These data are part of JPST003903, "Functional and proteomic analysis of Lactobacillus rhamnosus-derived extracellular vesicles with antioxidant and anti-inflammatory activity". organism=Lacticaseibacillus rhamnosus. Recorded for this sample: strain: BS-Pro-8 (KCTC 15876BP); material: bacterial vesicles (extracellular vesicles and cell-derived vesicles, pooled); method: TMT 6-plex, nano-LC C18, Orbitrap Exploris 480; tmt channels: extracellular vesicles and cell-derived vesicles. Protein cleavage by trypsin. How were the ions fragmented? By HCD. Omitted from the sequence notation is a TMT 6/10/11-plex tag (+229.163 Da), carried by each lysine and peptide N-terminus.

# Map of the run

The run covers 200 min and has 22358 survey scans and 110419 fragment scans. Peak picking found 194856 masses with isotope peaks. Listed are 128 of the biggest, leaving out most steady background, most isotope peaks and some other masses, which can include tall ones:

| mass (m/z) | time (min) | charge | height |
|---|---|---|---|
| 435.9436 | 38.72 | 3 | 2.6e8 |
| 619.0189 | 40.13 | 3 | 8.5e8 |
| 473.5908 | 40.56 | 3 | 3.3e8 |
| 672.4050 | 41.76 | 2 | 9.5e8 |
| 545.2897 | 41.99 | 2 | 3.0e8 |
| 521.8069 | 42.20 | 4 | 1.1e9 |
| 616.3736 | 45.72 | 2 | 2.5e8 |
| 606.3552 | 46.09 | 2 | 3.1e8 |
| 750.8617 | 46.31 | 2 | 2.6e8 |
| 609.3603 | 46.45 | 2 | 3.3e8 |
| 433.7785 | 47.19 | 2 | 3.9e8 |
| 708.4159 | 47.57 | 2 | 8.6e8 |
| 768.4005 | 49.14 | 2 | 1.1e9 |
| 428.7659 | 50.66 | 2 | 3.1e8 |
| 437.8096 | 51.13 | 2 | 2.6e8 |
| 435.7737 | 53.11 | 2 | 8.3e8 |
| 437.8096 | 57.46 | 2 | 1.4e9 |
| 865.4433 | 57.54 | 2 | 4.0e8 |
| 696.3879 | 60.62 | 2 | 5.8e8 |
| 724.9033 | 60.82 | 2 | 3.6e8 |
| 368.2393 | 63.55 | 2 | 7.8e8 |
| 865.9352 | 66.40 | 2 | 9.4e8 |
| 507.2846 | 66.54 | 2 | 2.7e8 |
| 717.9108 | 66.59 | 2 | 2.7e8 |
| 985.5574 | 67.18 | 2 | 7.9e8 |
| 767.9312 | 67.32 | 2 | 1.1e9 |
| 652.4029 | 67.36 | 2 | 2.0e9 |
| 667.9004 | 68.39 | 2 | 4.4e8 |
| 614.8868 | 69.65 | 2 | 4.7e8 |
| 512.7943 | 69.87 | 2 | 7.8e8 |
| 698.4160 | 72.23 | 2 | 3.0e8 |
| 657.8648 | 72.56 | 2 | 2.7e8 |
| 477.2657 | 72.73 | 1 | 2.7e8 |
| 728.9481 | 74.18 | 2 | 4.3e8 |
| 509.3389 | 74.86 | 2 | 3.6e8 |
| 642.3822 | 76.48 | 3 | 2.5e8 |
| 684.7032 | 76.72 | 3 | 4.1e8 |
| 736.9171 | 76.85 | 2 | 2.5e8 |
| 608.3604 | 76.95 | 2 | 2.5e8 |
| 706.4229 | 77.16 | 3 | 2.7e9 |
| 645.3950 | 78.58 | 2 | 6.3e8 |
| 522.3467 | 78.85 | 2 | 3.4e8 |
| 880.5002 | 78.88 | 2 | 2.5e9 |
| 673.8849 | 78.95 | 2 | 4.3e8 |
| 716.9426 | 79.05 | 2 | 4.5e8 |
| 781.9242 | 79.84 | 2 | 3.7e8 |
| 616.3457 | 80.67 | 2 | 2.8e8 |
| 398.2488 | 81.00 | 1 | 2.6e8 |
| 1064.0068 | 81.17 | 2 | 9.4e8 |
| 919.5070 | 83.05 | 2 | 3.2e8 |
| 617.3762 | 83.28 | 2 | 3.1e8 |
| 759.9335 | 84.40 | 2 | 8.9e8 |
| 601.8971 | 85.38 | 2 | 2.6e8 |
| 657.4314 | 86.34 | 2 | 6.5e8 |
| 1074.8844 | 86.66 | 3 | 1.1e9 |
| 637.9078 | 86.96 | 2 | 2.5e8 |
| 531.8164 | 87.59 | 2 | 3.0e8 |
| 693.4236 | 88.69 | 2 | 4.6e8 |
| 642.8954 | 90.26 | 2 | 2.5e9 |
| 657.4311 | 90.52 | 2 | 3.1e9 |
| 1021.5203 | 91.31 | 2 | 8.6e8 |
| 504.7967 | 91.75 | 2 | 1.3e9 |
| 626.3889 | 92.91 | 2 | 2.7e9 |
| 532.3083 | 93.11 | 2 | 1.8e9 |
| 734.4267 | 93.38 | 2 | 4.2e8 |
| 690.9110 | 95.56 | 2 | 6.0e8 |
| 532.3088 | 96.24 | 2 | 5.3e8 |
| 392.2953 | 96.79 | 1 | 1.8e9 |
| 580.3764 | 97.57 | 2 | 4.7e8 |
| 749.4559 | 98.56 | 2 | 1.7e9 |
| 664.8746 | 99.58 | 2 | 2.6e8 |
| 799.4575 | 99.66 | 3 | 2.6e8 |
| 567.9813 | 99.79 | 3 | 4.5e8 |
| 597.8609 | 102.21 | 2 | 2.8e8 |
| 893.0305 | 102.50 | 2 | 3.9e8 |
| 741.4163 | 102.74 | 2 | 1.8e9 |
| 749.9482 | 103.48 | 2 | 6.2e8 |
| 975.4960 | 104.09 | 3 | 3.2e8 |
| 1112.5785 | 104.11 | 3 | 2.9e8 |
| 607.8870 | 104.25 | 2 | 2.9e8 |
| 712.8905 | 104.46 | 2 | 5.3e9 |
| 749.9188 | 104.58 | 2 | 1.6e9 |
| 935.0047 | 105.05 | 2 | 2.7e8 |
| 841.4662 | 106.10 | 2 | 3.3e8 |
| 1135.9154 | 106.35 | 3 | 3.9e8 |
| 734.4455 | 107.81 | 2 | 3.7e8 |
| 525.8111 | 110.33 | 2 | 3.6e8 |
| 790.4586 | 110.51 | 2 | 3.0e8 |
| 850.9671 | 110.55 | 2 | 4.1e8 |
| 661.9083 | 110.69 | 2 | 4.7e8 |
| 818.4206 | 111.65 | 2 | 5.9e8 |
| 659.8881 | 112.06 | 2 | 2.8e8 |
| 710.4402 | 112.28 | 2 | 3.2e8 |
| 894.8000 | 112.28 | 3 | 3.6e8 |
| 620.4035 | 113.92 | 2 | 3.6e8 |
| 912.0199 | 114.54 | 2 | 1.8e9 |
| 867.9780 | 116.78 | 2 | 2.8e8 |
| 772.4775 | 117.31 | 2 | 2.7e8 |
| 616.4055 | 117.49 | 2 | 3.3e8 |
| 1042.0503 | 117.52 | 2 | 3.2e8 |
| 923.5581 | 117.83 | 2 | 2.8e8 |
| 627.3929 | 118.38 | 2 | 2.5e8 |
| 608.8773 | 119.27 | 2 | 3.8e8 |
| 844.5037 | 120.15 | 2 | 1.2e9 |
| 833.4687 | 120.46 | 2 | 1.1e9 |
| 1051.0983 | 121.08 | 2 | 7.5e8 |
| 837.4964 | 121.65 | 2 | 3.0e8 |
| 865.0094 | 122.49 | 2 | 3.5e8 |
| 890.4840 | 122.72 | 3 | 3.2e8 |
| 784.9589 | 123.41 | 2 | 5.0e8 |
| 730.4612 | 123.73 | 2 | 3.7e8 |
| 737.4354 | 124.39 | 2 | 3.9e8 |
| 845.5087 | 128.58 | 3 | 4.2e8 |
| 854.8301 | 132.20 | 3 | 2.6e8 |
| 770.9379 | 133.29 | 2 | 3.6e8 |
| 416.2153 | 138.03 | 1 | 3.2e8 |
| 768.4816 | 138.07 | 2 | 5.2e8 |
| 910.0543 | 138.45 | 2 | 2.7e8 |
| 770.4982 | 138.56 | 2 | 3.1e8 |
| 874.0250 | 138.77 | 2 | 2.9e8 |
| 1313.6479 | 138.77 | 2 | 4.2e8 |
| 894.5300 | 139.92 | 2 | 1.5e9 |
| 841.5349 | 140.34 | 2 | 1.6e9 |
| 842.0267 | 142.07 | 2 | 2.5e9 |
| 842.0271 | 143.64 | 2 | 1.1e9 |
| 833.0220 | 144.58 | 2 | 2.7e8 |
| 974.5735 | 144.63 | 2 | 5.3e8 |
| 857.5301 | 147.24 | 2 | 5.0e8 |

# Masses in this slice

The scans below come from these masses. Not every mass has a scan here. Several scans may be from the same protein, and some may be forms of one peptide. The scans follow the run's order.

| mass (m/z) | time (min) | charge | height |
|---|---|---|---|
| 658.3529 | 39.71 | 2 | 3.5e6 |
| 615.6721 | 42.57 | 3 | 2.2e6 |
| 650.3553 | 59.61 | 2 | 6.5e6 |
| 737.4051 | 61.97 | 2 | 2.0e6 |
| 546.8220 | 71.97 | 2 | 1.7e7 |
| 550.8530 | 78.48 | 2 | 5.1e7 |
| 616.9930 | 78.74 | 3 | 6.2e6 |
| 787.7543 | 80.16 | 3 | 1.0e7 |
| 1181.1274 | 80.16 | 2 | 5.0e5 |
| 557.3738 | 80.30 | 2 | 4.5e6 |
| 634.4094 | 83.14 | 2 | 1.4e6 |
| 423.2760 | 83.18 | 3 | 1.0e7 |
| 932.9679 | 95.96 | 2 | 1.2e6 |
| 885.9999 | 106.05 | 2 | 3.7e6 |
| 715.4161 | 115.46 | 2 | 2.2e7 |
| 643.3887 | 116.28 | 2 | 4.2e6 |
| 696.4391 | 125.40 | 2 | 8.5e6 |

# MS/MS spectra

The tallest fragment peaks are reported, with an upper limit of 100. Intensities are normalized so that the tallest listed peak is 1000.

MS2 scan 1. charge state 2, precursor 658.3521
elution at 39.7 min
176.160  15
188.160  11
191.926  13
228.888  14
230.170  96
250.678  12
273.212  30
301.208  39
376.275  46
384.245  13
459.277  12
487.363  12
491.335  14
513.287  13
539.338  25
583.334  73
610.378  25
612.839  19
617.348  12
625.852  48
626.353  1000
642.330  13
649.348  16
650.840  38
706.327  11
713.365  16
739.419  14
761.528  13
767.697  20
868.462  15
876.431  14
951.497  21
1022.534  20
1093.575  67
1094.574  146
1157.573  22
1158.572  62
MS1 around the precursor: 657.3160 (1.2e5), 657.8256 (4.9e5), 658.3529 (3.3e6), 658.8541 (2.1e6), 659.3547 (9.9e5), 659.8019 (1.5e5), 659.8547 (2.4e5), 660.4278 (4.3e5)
Annotated peaks:
376.275 → y1
539.338 → y2
610.378 → y3
739.419 → y4
868.462 → y5
301.208 → b1
706.327 → b4
951.497 → y6-CH4SO
384.245 → b2-CH4SO
513.287 → b3-CH4SO
642.330 → b4-CH4SO
713.365 → b5-CH4SO
876.431 → b6-CH4SO
273.212 → a1
626.353 → parent-CH4SO++
649.348 → parent-H2O++
230.170 → whole tag
Rank 1: AM[+15.9949]EEAYK
Conf.: probable, 90%
Close rivals: none in contention
Source protein: 2,5-diketo-D-gluconic acid reductase (BWR10_01260, A0AAC9LXS4)

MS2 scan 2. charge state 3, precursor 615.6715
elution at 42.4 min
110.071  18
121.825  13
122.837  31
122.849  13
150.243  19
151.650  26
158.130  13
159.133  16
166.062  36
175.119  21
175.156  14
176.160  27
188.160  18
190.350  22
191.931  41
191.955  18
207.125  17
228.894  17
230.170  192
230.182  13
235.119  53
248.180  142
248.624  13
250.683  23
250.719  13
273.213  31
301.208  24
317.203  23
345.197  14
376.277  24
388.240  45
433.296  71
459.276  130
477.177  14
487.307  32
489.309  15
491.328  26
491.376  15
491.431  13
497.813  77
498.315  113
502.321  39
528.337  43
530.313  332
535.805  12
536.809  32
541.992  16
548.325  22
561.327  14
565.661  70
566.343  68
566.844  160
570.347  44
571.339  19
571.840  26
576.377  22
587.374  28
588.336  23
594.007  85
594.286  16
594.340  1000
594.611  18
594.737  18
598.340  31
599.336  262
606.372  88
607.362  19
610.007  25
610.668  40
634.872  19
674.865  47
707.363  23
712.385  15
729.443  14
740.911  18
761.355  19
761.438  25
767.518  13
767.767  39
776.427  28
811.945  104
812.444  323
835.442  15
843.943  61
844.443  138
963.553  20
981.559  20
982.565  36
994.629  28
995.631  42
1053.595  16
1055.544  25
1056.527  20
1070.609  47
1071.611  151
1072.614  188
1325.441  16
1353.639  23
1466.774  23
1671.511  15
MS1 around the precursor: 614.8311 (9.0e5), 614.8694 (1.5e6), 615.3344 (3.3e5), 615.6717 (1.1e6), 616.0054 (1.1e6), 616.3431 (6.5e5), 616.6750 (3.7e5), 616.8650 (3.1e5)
Annotated peaks:
376.277 → y1
433.296 → y2
548.325 → y3
570.347 → y6++
634.872 → y7++
301.208 → b1
530.313 → y3-H2O
273.213 → a1
594.340 → parent-CH4SO+++
230.170 → whole tag
Rank 1: AM[+15.9949]EEAYKDGK
Conf.: favoured, 65%
Close rivals: none in contention
Source protein: 2,5-diketo-D-gluconic acid reductase (BWR10_01260, A0AAC9LXS4), if the peptide is right

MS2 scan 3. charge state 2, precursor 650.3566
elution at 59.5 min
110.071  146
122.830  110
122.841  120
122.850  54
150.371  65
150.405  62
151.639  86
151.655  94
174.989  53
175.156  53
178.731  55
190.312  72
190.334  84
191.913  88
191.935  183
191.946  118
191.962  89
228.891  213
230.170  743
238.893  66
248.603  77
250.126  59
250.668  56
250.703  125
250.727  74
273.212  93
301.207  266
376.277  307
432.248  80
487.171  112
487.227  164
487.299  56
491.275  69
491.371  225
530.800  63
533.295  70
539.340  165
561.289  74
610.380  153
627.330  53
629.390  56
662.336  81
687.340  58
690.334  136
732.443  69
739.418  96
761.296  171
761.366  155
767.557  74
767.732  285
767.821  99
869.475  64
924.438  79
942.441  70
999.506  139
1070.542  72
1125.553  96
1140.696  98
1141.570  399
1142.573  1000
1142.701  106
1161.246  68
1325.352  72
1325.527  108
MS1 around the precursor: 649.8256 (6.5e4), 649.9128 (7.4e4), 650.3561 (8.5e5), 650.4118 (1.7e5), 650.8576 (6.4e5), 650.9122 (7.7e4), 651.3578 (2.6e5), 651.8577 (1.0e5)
Compared with scan 1, the neutral mass is about 15.99 Da lighter. Shared peaks include that scan's b1, y1, y2, y3 and y4. Moved by the same mass: scan 1's b4 to 690.334.
Annotated peaks:
376.277 → y1
539.340 → y2
610.380 → y3
739.418 → y4
999.506 → y6
301.207 → b1
432.248 → b2
561.289 → b3
690.334 → b4
761.366 → b5
924.438 → b6
273.212 → a1
533.295 → a3
662.336 → a4
230.170 → whole tag
Rank 1: AMEEAYK
Conf.: secure, 99%
Close rivals: none in contention
Source protein: 2,5-diketo-D-gluconic acid reductase (BWR10_01260, A0AAC9LXS4)

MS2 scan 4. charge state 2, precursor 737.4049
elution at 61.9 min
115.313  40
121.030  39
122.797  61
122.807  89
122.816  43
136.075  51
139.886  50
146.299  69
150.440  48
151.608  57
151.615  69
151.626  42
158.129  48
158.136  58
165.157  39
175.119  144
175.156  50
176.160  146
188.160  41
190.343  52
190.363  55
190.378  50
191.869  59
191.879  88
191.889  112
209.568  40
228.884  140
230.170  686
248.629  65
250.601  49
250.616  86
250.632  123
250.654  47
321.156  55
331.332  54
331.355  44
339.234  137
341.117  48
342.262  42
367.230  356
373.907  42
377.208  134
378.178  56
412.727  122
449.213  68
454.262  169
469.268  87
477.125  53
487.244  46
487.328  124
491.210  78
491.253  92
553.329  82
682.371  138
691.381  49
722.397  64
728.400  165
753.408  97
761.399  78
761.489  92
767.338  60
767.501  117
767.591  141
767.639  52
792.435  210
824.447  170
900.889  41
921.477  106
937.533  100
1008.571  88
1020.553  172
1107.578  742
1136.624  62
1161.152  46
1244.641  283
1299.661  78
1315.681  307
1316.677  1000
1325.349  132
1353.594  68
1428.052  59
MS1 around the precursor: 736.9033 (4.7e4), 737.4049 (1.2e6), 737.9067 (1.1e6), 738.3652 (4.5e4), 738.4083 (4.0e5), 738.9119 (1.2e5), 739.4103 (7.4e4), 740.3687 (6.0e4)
Annotated peaks:
175.119 → y1
792.435 → y8
921.477 → y9
1020.553 → y10
1107.578 → y11
367.230 → b1
454.262 → b2
553.329 → b3
682.371 → b4
753.408 → b5
824.447 → b6
412.727 → b6++
937.533 → b7
469.268 → b7++
1008.571 → b8
1136.624 → b10
321.156 → y2-NH3
378.178 → y3-NH3
449.213 → y4-NH3
339.234 → a1
728.400 → parent-H2O++
136.075 → Y immonium
230.170 → whole tag
Rank 1: HSVEAALAAGYR
Conf.: secure, 99%
Close rivals: none in contention
Source protein: 2,5-diketo-D-gluconic acid reductase (BWR10_01260, A0AAC9LXS4)

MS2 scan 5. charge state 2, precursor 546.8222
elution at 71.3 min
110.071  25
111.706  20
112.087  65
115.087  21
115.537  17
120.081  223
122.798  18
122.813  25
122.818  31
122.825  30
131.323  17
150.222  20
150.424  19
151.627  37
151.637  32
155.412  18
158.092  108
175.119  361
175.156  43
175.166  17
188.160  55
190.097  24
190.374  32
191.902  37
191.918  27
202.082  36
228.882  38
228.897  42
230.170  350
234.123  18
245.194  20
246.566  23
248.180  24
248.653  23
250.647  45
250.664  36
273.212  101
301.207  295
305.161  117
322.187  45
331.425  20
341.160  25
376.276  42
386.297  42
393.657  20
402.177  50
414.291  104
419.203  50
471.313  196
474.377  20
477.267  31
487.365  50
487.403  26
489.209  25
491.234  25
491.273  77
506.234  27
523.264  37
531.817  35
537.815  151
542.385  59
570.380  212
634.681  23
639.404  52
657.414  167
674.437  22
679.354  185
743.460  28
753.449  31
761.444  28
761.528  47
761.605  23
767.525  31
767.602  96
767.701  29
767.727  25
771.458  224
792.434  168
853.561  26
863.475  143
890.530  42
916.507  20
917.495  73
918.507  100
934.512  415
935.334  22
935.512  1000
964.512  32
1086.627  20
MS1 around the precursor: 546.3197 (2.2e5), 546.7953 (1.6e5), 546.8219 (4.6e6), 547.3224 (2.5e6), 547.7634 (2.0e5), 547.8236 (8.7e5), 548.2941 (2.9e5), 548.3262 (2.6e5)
Annotated peaks:
175.119 → y1
322.187 → y2
523.264 → y4
679.354 → y6
792.434 → y7
301.207 → b1
414.291 → b2
471.313 → b3
570.380 → b4
657.414 → b5
771.458 → b6
158.092 → y1-NH3
305.161 → y2-NH3
419.203 → y3-NH3
506.234 → y4-NH3
639.404 → b5-H2O
753.449 → b6-H2O
273.212 → a1
386.297 → a2
542.385 → a4
743.460 → a6
537.815 → parent-H2O++
202.082 → int. SN
112.087 → R-NH3 immonium
120.081 → F immonium
230.170 → whole tag
Rank 1: AIGVSNFR
Conf.: secure, 99%
Close rivals: none in contention
Source protein: 2,5-diketo-D-gluconic acid reductase (BWR10_01260, A0AAC9LXS4)

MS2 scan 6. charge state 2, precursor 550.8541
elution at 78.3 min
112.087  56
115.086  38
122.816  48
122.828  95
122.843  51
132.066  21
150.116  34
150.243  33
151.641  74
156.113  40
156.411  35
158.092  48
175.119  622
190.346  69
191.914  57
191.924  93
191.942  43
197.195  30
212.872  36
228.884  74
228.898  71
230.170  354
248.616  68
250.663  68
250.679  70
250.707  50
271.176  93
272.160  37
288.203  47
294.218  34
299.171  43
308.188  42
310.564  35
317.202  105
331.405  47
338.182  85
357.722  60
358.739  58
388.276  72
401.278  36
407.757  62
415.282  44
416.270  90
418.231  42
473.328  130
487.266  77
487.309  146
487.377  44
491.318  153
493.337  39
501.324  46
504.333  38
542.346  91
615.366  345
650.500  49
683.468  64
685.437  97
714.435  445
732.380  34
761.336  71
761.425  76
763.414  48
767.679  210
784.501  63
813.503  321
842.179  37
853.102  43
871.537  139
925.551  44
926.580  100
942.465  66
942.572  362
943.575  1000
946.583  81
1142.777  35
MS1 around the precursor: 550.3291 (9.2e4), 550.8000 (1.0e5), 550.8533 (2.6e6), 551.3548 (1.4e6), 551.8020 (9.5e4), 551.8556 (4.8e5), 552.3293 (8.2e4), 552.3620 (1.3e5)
Annotated peaks:
175.119 → y1
288.203 → y2
685.437 → y6
784.501 → y7
317.202 → b1
416.270 → b2
487.309 → b3
615.366 → b4
714.435 → b5
813.503 → b6
926.580 → b7
158.092 → y1-NH3
271.176 → y2-NH3
388.276 → a2
299.171 → int. VAQ
112.087 → R-NH3 immonium
230.170 → whole tag
Rank 1: SVAQVVLR
Conf.: secure, 99%
Close rivals: none in contention
Source protein: 2,5-diketo-D-gluconic acid reductase (BWR10_01260, A0AAC9LXS4)

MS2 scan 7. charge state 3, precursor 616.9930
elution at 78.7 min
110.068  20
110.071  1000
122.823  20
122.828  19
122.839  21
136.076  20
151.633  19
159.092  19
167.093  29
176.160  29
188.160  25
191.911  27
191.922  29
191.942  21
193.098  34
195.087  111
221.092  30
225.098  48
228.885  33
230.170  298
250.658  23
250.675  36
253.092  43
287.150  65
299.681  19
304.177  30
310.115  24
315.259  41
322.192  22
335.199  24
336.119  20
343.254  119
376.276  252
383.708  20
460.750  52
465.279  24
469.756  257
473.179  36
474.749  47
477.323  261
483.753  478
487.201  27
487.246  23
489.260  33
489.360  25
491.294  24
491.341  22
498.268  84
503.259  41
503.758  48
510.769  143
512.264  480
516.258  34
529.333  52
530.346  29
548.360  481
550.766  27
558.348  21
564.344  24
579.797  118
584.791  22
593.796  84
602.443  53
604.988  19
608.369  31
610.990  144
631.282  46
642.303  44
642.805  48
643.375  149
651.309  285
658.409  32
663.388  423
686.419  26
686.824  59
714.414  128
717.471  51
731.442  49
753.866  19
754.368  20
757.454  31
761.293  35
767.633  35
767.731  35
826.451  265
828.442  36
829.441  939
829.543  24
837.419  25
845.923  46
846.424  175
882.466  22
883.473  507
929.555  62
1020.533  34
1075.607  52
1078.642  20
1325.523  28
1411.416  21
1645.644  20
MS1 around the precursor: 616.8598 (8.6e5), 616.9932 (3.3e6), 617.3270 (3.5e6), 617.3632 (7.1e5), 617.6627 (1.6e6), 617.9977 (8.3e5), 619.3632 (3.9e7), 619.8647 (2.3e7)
Annotated peaks:
376.276 → y1
477.323 → y2
548.360 → y3
663.388 → y4
826.451 → y5
883.473 → y6
1020.533 → y7
510.769 → y7++
753.866 → y11++
343.254 → b1
529.333 → b2
643.375 → b3
714.414 → b4
829.441 → b5
483.753 → b6++
512.264 → b7++
593.796 → b8++
651.309 → b9++
686.824 → b10++
530.346 → y3-H2O
474.749 → b6-H2O++
503.259 → b7-H2O++
584.791 → b8-H2O++
642.303 → b9-H2O++
315.259 → a1
686.419 → a4
610.990 → parent-H2O+++
167.093 → int. HG-CO
193.098 → int. GY-CO
195.087 → int. HG
221.092 → int. GY
225.098 → int. DH-CO
253.092 → int. DH
310.115 → int. DHG
336.119 → int. GYD
473.179 → int. DHGY
110.071 → H immonium
136.076 → Y immonium
159.092 → W immonium
230.170 → whole tag
503.758 → b7-H2O++ isotope
642.805 → b9-H2O++ isotope
754.368 → y11++ isotope
Rank 1: LWNADHGYDATK
Conf.: secure, 99%
Close rivals: none in contention
Source protein: 2,5-diketo-D-gluconic acid reductase (BWR10_01260, A0AAC9LXS4)

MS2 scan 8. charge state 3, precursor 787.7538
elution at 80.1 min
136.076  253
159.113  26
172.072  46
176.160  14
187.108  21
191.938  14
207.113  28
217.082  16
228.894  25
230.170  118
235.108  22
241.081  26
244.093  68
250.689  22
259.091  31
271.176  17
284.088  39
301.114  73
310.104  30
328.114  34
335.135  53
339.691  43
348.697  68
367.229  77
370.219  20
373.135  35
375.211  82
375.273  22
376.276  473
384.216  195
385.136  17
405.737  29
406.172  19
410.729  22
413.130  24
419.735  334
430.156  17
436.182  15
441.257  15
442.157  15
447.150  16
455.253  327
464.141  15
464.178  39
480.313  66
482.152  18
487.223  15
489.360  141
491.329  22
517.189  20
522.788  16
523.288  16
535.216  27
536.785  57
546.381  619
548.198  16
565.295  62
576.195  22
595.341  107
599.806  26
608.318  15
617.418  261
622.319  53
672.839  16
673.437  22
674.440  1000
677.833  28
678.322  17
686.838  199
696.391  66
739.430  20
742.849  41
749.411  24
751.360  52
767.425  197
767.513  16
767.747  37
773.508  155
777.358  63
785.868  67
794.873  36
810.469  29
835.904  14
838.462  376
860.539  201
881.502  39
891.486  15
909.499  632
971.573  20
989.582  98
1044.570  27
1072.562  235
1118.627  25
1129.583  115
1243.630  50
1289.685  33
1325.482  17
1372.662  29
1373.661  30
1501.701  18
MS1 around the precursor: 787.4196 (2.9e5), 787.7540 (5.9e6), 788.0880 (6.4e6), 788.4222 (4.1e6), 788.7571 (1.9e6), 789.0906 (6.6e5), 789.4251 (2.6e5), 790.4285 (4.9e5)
Annotated peaks:
376.276 → y1
489.360 → y2
546.381 → y3
617.418 → y4
674.440 → y5
773.508 → y6
860.539 → y7
989.582 → y8
1118.627 → y9
1289.685 → y11
367.229 → b1
480.313 → b2
595.341 → b3
696.391 → b4
348.697 → b4++
767.425 → b5
384.216 → b5++
838.462 → b6
419.735 → b6++
909.499 → b7
455.253 → b7++
1072.562 → b8
536.785 → b8++
1129.583 → b9
565.295 → b9++
1243.630 → b10
622.319 → b10++
1372.662 → b11
686.838 → b11++
1501.701 → b12
751.360 → b12++
794.873 → b13++
971.573 → y8-H2O
608.318 → y10-NH3++
339.691 → b4-H2O++
749.411 → b5-H2O
375.211 → b5-H2O++
410.729 → b6-H2O++
891.486 → b7-H2O
677.833 → b11-H2O++
678.322 → b11-NH3++
742.849 → b12-NH3++
785.868 → b13-H2O++
835.904 → b14-NH3++
739.430 → a5
810.469 → a6
881.502 → a7
1044.570 → a8
159.113 → int. SV-CO
172.072 → int. GN
187.108 → int. SV
207.113 → int. AY-CO
217.082 → int. DT
235.108 → int. AY
241.081 → int. EE-H2O
244.093 → int. NE
259.091 → int. EE
301.114 → int. GNE
335.135 → int. YGN
373.135 → int. NEE
406.172 → int. AYGN
430.156 → int. GNEE
464.178 → int. YGNE
136.076 → Y immonium
230.170 → whole tag
1373.661 → b11 isotope
Rank 1: HIDTAAAYGNEESVGAGIK
Conf.: secure, 99%
Close rivals: none in contention
Source protein: 2,5-diketo-D-gluconic acid reductase (BWR10_01260, A0AAC9LXS4)

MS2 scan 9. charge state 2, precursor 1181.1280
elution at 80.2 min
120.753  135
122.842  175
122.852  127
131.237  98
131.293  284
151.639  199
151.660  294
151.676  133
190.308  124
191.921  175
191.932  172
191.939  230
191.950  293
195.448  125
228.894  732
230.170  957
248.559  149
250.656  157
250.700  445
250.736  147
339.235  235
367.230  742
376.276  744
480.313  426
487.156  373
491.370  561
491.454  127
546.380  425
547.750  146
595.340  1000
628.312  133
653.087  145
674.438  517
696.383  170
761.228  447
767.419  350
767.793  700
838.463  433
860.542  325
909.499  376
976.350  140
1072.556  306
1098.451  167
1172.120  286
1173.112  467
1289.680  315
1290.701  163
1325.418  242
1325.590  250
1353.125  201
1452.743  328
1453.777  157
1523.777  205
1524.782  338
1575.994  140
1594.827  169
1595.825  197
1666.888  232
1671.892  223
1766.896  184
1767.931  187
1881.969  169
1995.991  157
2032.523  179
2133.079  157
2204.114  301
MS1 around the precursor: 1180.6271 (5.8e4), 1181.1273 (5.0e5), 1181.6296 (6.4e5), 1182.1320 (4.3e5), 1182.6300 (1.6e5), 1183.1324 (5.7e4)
The same neutral mass as scan 8, at another charge and at about the same time. Recurring here: scan 8's b6, b7, b8, y1, y3, y5, y7 and y11.
Annotated peaks:
376.276 → y1
546.380 → y3
674.438 → y5
860.542 → y7
1289.680 → y11
1452.743 → y12
1523.777 → y13
1594.827 → y14
1766.896 → y16
1881.969 → y17
367.230 → b1
480.313 → b2
595.340 → b3
696.383 → b4
767.419 → b5
838.463 → b6
909.499 → b7
1072.556 → b8
339.235 → a1
1172.120 → parent-H2O++
230.170 → whole tag
1524.782 → y13 isotope
1595.825 → y14 isotope
Rank 1: HIDTAAAYGNEESVGAGIK
Conf.: secure, 99%
Close rivals: none in contention
Source protein: 2,5-diketo-D-gluconic acid reductase (BWR10_01260, A0AAC9LXS4)

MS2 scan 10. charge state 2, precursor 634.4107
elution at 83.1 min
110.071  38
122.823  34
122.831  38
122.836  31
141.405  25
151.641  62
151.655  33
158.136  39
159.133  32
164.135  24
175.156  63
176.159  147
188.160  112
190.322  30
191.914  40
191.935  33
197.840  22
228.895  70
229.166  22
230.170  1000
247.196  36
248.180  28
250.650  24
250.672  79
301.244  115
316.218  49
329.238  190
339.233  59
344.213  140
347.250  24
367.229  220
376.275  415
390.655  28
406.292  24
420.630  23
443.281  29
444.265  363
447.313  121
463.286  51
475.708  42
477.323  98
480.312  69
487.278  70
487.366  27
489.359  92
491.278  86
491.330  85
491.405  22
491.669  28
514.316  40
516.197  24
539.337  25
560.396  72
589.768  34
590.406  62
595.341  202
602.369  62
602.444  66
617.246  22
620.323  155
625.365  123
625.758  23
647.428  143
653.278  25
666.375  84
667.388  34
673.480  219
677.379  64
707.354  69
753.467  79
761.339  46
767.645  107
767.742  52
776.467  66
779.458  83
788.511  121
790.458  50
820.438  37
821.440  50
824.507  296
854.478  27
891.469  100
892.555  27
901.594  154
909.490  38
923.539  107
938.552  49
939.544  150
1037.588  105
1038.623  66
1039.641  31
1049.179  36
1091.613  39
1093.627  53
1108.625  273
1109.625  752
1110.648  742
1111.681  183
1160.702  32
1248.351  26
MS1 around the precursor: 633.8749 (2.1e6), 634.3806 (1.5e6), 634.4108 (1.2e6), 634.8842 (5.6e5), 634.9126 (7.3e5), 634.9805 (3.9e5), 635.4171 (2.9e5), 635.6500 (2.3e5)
Annotated peaks:
376.275 → y1
489.359 → y2
602.444 → y3
673.480 → y4
788.511 → y5
901.594 → y6
367.229 → b1
480.312 → b2
595.341 → b3
666.375 → b4
779.458 → b5
892.555 → b6
339.233 → a1
110.071 → H immonium
230.170 → whole tag
Rank 1: HLDALLK
Conf.: secure, 99%
Close rivals: none in contention
Source protein: 2,5-diketo-D-gluconic acid reductase (BWR10_01260, A0AAC9LXS4)
Probable second peptide in the scan: NFESLAK, 2+, precursor 633.88. Ions: y2 447.313, b2 491.278, y3 560.396, b3 620.323, y4 647.428, b4 707.354, y5 776.467, b5 820.438, y6 923.539

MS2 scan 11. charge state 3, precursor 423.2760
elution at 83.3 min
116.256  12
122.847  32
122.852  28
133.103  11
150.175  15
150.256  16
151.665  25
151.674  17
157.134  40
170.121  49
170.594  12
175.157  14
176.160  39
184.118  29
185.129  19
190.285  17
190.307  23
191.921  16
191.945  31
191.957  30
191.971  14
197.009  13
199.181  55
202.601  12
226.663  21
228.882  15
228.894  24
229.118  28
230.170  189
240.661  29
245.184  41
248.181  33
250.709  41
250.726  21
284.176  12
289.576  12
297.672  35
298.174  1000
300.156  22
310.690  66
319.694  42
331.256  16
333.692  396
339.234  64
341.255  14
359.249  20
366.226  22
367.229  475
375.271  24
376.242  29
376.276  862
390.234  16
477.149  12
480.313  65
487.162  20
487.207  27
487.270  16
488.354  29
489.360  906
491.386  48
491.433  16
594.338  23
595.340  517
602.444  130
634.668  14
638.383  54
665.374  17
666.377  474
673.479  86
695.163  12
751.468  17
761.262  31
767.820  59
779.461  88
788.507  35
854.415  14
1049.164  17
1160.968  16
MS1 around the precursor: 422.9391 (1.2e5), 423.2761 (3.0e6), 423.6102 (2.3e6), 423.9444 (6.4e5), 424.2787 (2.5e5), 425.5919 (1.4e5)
The same neutral mass as scan 10, at another charge and at about the same time. Shared peaks include scan 10's b3, b4, b5, y1, y2, y3, y4 and y5.
Annotated peaks:
376.276 → y1
489.360 → y2
245.184 → y2++
602.444 → y3
673.479 → y4
788.507 → y5
367.229 → b1
184.118 → b1++
480.313 → b2
240.661 → b2++
595.340 → b3
298.174 → b3++
666.377 → b4
333.692 → b4++
779.461 → b5
390.234 → b5++
359.249 → y1-NH3
339.234 → a1
638.383 → a4
751.468 → a5
157.134 → int. AL-CO
185.129 → int. AL
229.118 → int. LD
300.156 → int. LDA
230.170 → whole tag
Rank 1: HLDALLK
Conf.: secure, 99%
Close rivals: none in contention
Source protein: 2,5-diketo-D-gluconic acid reductase (BWR10_01260, A0AAC9LXS4)

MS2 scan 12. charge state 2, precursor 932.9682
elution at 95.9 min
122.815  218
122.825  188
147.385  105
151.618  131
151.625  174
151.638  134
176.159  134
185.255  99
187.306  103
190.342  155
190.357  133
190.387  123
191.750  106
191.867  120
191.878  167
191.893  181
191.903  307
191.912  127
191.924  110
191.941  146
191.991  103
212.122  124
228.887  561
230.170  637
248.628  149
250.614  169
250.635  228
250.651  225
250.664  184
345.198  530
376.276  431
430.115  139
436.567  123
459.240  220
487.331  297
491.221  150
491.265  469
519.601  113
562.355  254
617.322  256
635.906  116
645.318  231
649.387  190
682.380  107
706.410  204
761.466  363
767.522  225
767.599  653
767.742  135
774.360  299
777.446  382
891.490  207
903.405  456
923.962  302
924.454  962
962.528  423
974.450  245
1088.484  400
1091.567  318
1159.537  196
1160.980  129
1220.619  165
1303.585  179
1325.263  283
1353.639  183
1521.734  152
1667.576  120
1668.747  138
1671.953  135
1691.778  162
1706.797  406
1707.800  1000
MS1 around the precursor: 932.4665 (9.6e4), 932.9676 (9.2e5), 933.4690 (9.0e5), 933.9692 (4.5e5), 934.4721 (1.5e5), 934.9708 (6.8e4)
Annotated peaks:
376.276 → y1
562.355 → y2
649.387 → y3
706.410 → y4
777.446 → y5
891.490 → y6
962.528 → y7
1091.567 → y8
1220.619 → y9
345.198 → b1
459.240 → b2
645.318 → b3
774.360 → b4
903.405 → b5
974.450 → b6
1088.484 → b7
1303.585 → b10
617.322 → a3
923.962 → parent-H2O++
924.454 → parent-NH3++
230.170 → whole tag
Rank 1: DNWEEANAGSWK
Conf.: secure, 99%
Close rivals: none in contention
Source protein: 2,5-diketo-D-gluconic acid reductase (BWR10_01260, A0AAC9LXS4)

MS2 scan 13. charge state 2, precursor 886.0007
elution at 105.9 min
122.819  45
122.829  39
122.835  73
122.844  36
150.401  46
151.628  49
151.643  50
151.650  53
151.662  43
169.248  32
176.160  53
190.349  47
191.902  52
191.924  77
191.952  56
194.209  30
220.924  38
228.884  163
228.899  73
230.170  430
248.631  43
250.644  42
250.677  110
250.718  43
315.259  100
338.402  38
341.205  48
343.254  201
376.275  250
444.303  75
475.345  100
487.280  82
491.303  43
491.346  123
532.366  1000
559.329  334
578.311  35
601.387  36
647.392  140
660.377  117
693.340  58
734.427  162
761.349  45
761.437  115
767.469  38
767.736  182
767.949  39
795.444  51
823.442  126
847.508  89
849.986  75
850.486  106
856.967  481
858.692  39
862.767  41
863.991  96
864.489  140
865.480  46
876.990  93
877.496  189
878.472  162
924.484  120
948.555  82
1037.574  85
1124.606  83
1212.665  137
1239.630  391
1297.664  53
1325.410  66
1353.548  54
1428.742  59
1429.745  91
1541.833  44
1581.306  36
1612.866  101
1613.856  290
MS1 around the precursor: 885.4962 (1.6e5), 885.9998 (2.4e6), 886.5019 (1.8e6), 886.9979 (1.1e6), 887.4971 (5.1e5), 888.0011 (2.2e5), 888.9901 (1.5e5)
Annotated peaks:
376.275 → y1
475.345 → y2
532.366 → y3
647.392 → y4
734.427 → y5
847.508 → y6
948.555 → y7
1212.665 → y9
1428.742 → y11
343.254 → b1
444.303 → b2
559.329 → b3
660.377 → b4
823.442 → b5
924.484 → b6
1037.574 → b7
1124.606 → b8
1239.630 → b9
315.259 → a1
795.444 → a5
876.990 → parent-H2O++
230.170 → whole tag
877.496 → parent-H2O++ isotope
1429.745 → y11 isotope
Rank 1: LTDTYTLSN[+0.9840]GVK
Conf.: secure, 99%
Close rivals: none in contention
Source protein: 2,5-diketo-D-gluconic acid reductase (BWR10_01260, A0AAC9LXS4)

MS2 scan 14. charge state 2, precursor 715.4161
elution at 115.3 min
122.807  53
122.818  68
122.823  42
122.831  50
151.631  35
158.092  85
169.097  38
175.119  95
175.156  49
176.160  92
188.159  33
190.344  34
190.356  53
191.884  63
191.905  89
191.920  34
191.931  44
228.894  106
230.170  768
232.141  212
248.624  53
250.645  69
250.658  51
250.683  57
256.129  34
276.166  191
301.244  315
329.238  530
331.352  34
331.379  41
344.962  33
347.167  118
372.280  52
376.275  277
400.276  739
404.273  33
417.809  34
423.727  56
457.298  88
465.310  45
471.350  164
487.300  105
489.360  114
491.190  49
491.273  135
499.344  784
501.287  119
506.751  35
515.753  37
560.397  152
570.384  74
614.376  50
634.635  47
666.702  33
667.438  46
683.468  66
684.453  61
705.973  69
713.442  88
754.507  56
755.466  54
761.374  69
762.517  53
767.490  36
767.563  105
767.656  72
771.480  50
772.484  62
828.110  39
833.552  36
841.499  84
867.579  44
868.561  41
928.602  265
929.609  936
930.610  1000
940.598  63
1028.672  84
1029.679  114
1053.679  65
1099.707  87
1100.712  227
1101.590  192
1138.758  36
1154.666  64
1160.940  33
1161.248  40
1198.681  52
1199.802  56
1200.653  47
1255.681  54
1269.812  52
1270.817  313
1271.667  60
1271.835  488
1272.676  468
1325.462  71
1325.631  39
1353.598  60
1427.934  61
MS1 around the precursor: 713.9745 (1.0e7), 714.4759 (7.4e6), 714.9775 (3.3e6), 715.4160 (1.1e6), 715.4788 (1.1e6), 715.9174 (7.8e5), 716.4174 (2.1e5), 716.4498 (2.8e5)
Annotated peaks:
175.119 → y1
232.141 → y2
347.167 → y3
1101.590 → y10
329.238 → b1
457.298 → b2
570.384 → b3
683.468 → b4
754.507 → b5
867.579 → b6
1198.681 → b9
158.092 → y1-NH3
301.244 → a1
230.170 → whole tag
Rank 1: VQLIALTDDGR
Conf.: probable, 90%
Close rivals: none in contention
Source protein: MarR family transcriptional regulator (E6L36_04055, A0AB74ICP5)
Probable second peptide in the scan: VAVPASIALK, 2+, precursor 713.97. Ions: y1 376.275, b2 400.276, y2 489.360, b3 499.344, y3 560.397, b5 667.438, y7 928.602

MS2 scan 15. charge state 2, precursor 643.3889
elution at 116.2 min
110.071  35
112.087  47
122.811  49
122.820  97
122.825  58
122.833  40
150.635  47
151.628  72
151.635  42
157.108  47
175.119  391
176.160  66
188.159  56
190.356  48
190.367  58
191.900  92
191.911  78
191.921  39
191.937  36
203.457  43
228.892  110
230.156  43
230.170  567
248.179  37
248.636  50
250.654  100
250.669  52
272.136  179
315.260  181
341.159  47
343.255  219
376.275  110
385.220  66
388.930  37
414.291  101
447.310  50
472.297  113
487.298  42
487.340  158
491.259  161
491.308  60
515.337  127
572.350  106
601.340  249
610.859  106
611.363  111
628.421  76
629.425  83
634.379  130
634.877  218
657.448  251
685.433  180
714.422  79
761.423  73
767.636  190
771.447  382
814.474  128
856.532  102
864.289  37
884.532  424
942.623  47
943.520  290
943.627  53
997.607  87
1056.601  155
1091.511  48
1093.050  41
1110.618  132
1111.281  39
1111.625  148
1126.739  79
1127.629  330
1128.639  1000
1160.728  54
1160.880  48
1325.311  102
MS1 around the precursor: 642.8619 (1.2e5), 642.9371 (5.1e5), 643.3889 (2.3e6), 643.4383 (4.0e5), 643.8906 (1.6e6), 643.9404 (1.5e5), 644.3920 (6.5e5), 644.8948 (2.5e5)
Annotated peaks:
175.119 → y1
515.337 → y4
572.350 → y5
685.433 → y6
814.474 → y7
943.520 → y8
343.255 → b1
472.297 → b2
601.340 → b3
714.422 → b4
771.447 → b5
884.532 → b6
997.607 → b7
157.108 → y1-H2O
272.136 → y2-NH3
385.220 → y3-NH3
315.260 → a1
856.532 → a6
634.379 → parent-H2O++
634.877 → parent-NH3++
112.087 → R-NH3 immonium
230.170 → whole tag
Rank 1: LEELGLINR
Conf.: secure, 99%
Close rivals: none in contention
Source protein: MarR family transcriptional regulator (E6L36_04055, A0AB74ICP5)

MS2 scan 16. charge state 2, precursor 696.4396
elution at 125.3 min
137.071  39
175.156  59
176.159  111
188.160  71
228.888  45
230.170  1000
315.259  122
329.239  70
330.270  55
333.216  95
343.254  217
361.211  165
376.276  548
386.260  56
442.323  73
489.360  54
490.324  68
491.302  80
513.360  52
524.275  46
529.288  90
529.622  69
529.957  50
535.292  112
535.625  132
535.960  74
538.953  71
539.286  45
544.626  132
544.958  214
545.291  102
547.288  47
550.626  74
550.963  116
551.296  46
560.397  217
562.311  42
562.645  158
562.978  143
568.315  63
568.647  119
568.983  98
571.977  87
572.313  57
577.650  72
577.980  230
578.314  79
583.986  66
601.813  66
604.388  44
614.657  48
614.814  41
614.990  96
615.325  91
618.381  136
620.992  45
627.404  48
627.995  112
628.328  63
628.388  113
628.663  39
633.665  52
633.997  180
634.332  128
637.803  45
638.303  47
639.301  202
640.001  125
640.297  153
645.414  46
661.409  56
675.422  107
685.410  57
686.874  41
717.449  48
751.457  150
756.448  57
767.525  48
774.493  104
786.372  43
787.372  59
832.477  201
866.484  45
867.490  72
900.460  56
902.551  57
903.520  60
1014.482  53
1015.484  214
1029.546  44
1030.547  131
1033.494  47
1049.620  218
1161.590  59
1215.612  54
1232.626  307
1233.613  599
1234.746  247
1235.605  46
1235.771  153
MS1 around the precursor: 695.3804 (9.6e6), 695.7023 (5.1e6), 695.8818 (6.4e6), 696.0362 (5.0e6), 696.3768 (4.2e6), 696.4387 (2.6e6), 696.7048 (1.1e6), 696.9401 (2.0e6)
Annotated peaks:
376.276 → y1
489.360 → y2
560.397 → y3
675.422 → y4
774.493 → y5
902.551 → y6
1049.620 → y7
343.254 → b1
490.324 → b2
618.381 → b3
717.449 → b4
832.477 → b5
903.520 → b6
315.259 → a1
230.170 → whole tag
Rank 1: IFQVDALK
Conf.: secure, 99%
Close rivals: none in contention
Source protein: 2,5-diketo-D-gluconic acid reductase (BWR10_01260, A0AAC9LXS4)
Probable second peptide in the scan: MYDFLDK, 2+, precursor 695.38. Ions: y2 491.302, b2 524.275, y3 604.388, b3 639.301, y4 751.457, b4 786.372, y5 866.484, b6 1014.482, y6 1029.546

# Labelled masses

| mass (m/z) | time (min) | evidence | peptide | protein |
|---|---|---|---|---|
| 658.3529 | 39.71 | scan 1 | AM[+15.9949]EEAYK | 2,5-diketo-D-gluconic acid reductase (A0AAC9LXS4) |
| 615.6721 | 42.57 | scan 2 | AM[+15.9949]EEAYKDGK (uncertain) | 2,5-diketo-D-gluconic acid reductase (A0AAC9LXS4), if the peptide is right |
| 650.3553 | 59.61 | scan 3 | AMEEAYK | 2,5-diketo-D-gluconic acid reductase (A0AAC9LXS4) |
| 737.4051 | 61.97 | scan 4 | HSVEAALAAGYR | 2,5-diketo-D-gluconic acid reductase (A0AAC9LXS4) |
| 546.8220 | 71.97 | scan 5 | AIGVSNFR | 2,5-diketo-D-gluconic acid reductase (A0AAC9LXS4) |
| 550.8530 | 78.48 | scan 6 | SVAQVVLR | 2,5-diketo-D-gluconic acid reductase (A0AAC9LXS4) |
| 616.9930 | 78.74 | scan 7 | LWNADHGYDATK | 2,5-diketo-D-gluconic acid reductase (A0AAC9LXS4) |
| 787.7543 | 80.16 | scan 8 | HIDTAAAYGNEESVGAGIK | 2,5-diketo-D-gluconic acid reductase (A0AAC9LXS4) |
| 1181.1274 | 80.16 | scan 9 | HIDTAAAYGNEESVGAGIK | 2,5-diketo-D-gluconic acid reductase (A0AAC9LXS4) |
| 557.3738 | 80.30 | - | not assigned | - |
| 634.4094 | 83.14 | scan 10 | HLDALLK | 2,5-diketo-D-gluconic acid reductase (A0AAC9LXS4) |
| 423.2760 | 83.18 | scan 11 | HLDALLK | 2,5-diketo-D-gluconic acid reductase (A0AAC9LXS4) |
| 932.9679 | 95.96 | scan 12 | DNWEEANAGSWK | 2,5-diketo-D-gluconic acid reductase (A0AAC9LXS4) |
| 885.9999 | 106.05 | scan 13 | LTDTYTLSN[+0.9840]GVK | 2,5-diketo-D-gluconic acid reductase (A0AAC9LXS4) |
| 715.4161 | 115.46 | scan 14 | VQLIALTDDGR | MarR family transcriptional regulator (A0AB74ICP5) |
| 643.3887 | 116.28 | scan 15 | LEELGLINR | MarR family transcriptional regulator (A0AB74ICP5) |
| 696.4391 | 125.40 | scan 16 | IFQVDALK | 2,5-diketo-D-gluconic acid reductase (A0AAC9LXS4) |

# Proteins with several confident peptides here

- Scans 1, 3, 4, 5, 6, 7, 8, 9, 10, 11, 12, 13 and 16: 10 peptides of 2,5-diketo-D-gluconic acid reductase (BWR10_01260, A0AAC9LXS4). These scans cover residues 7-18, 37-67, 82-93, 123-141, 147-154, 157-163, 207-214 and 223-230 of its 286 residues. Scan 2 may belong here too.
- Scans 14 and 15: 2 peptides of MarR family transcriptional regulator (E6L36_04055, A0AB74ICP5). These scans cover residues 76-84 and 93-103 of its 194 residues.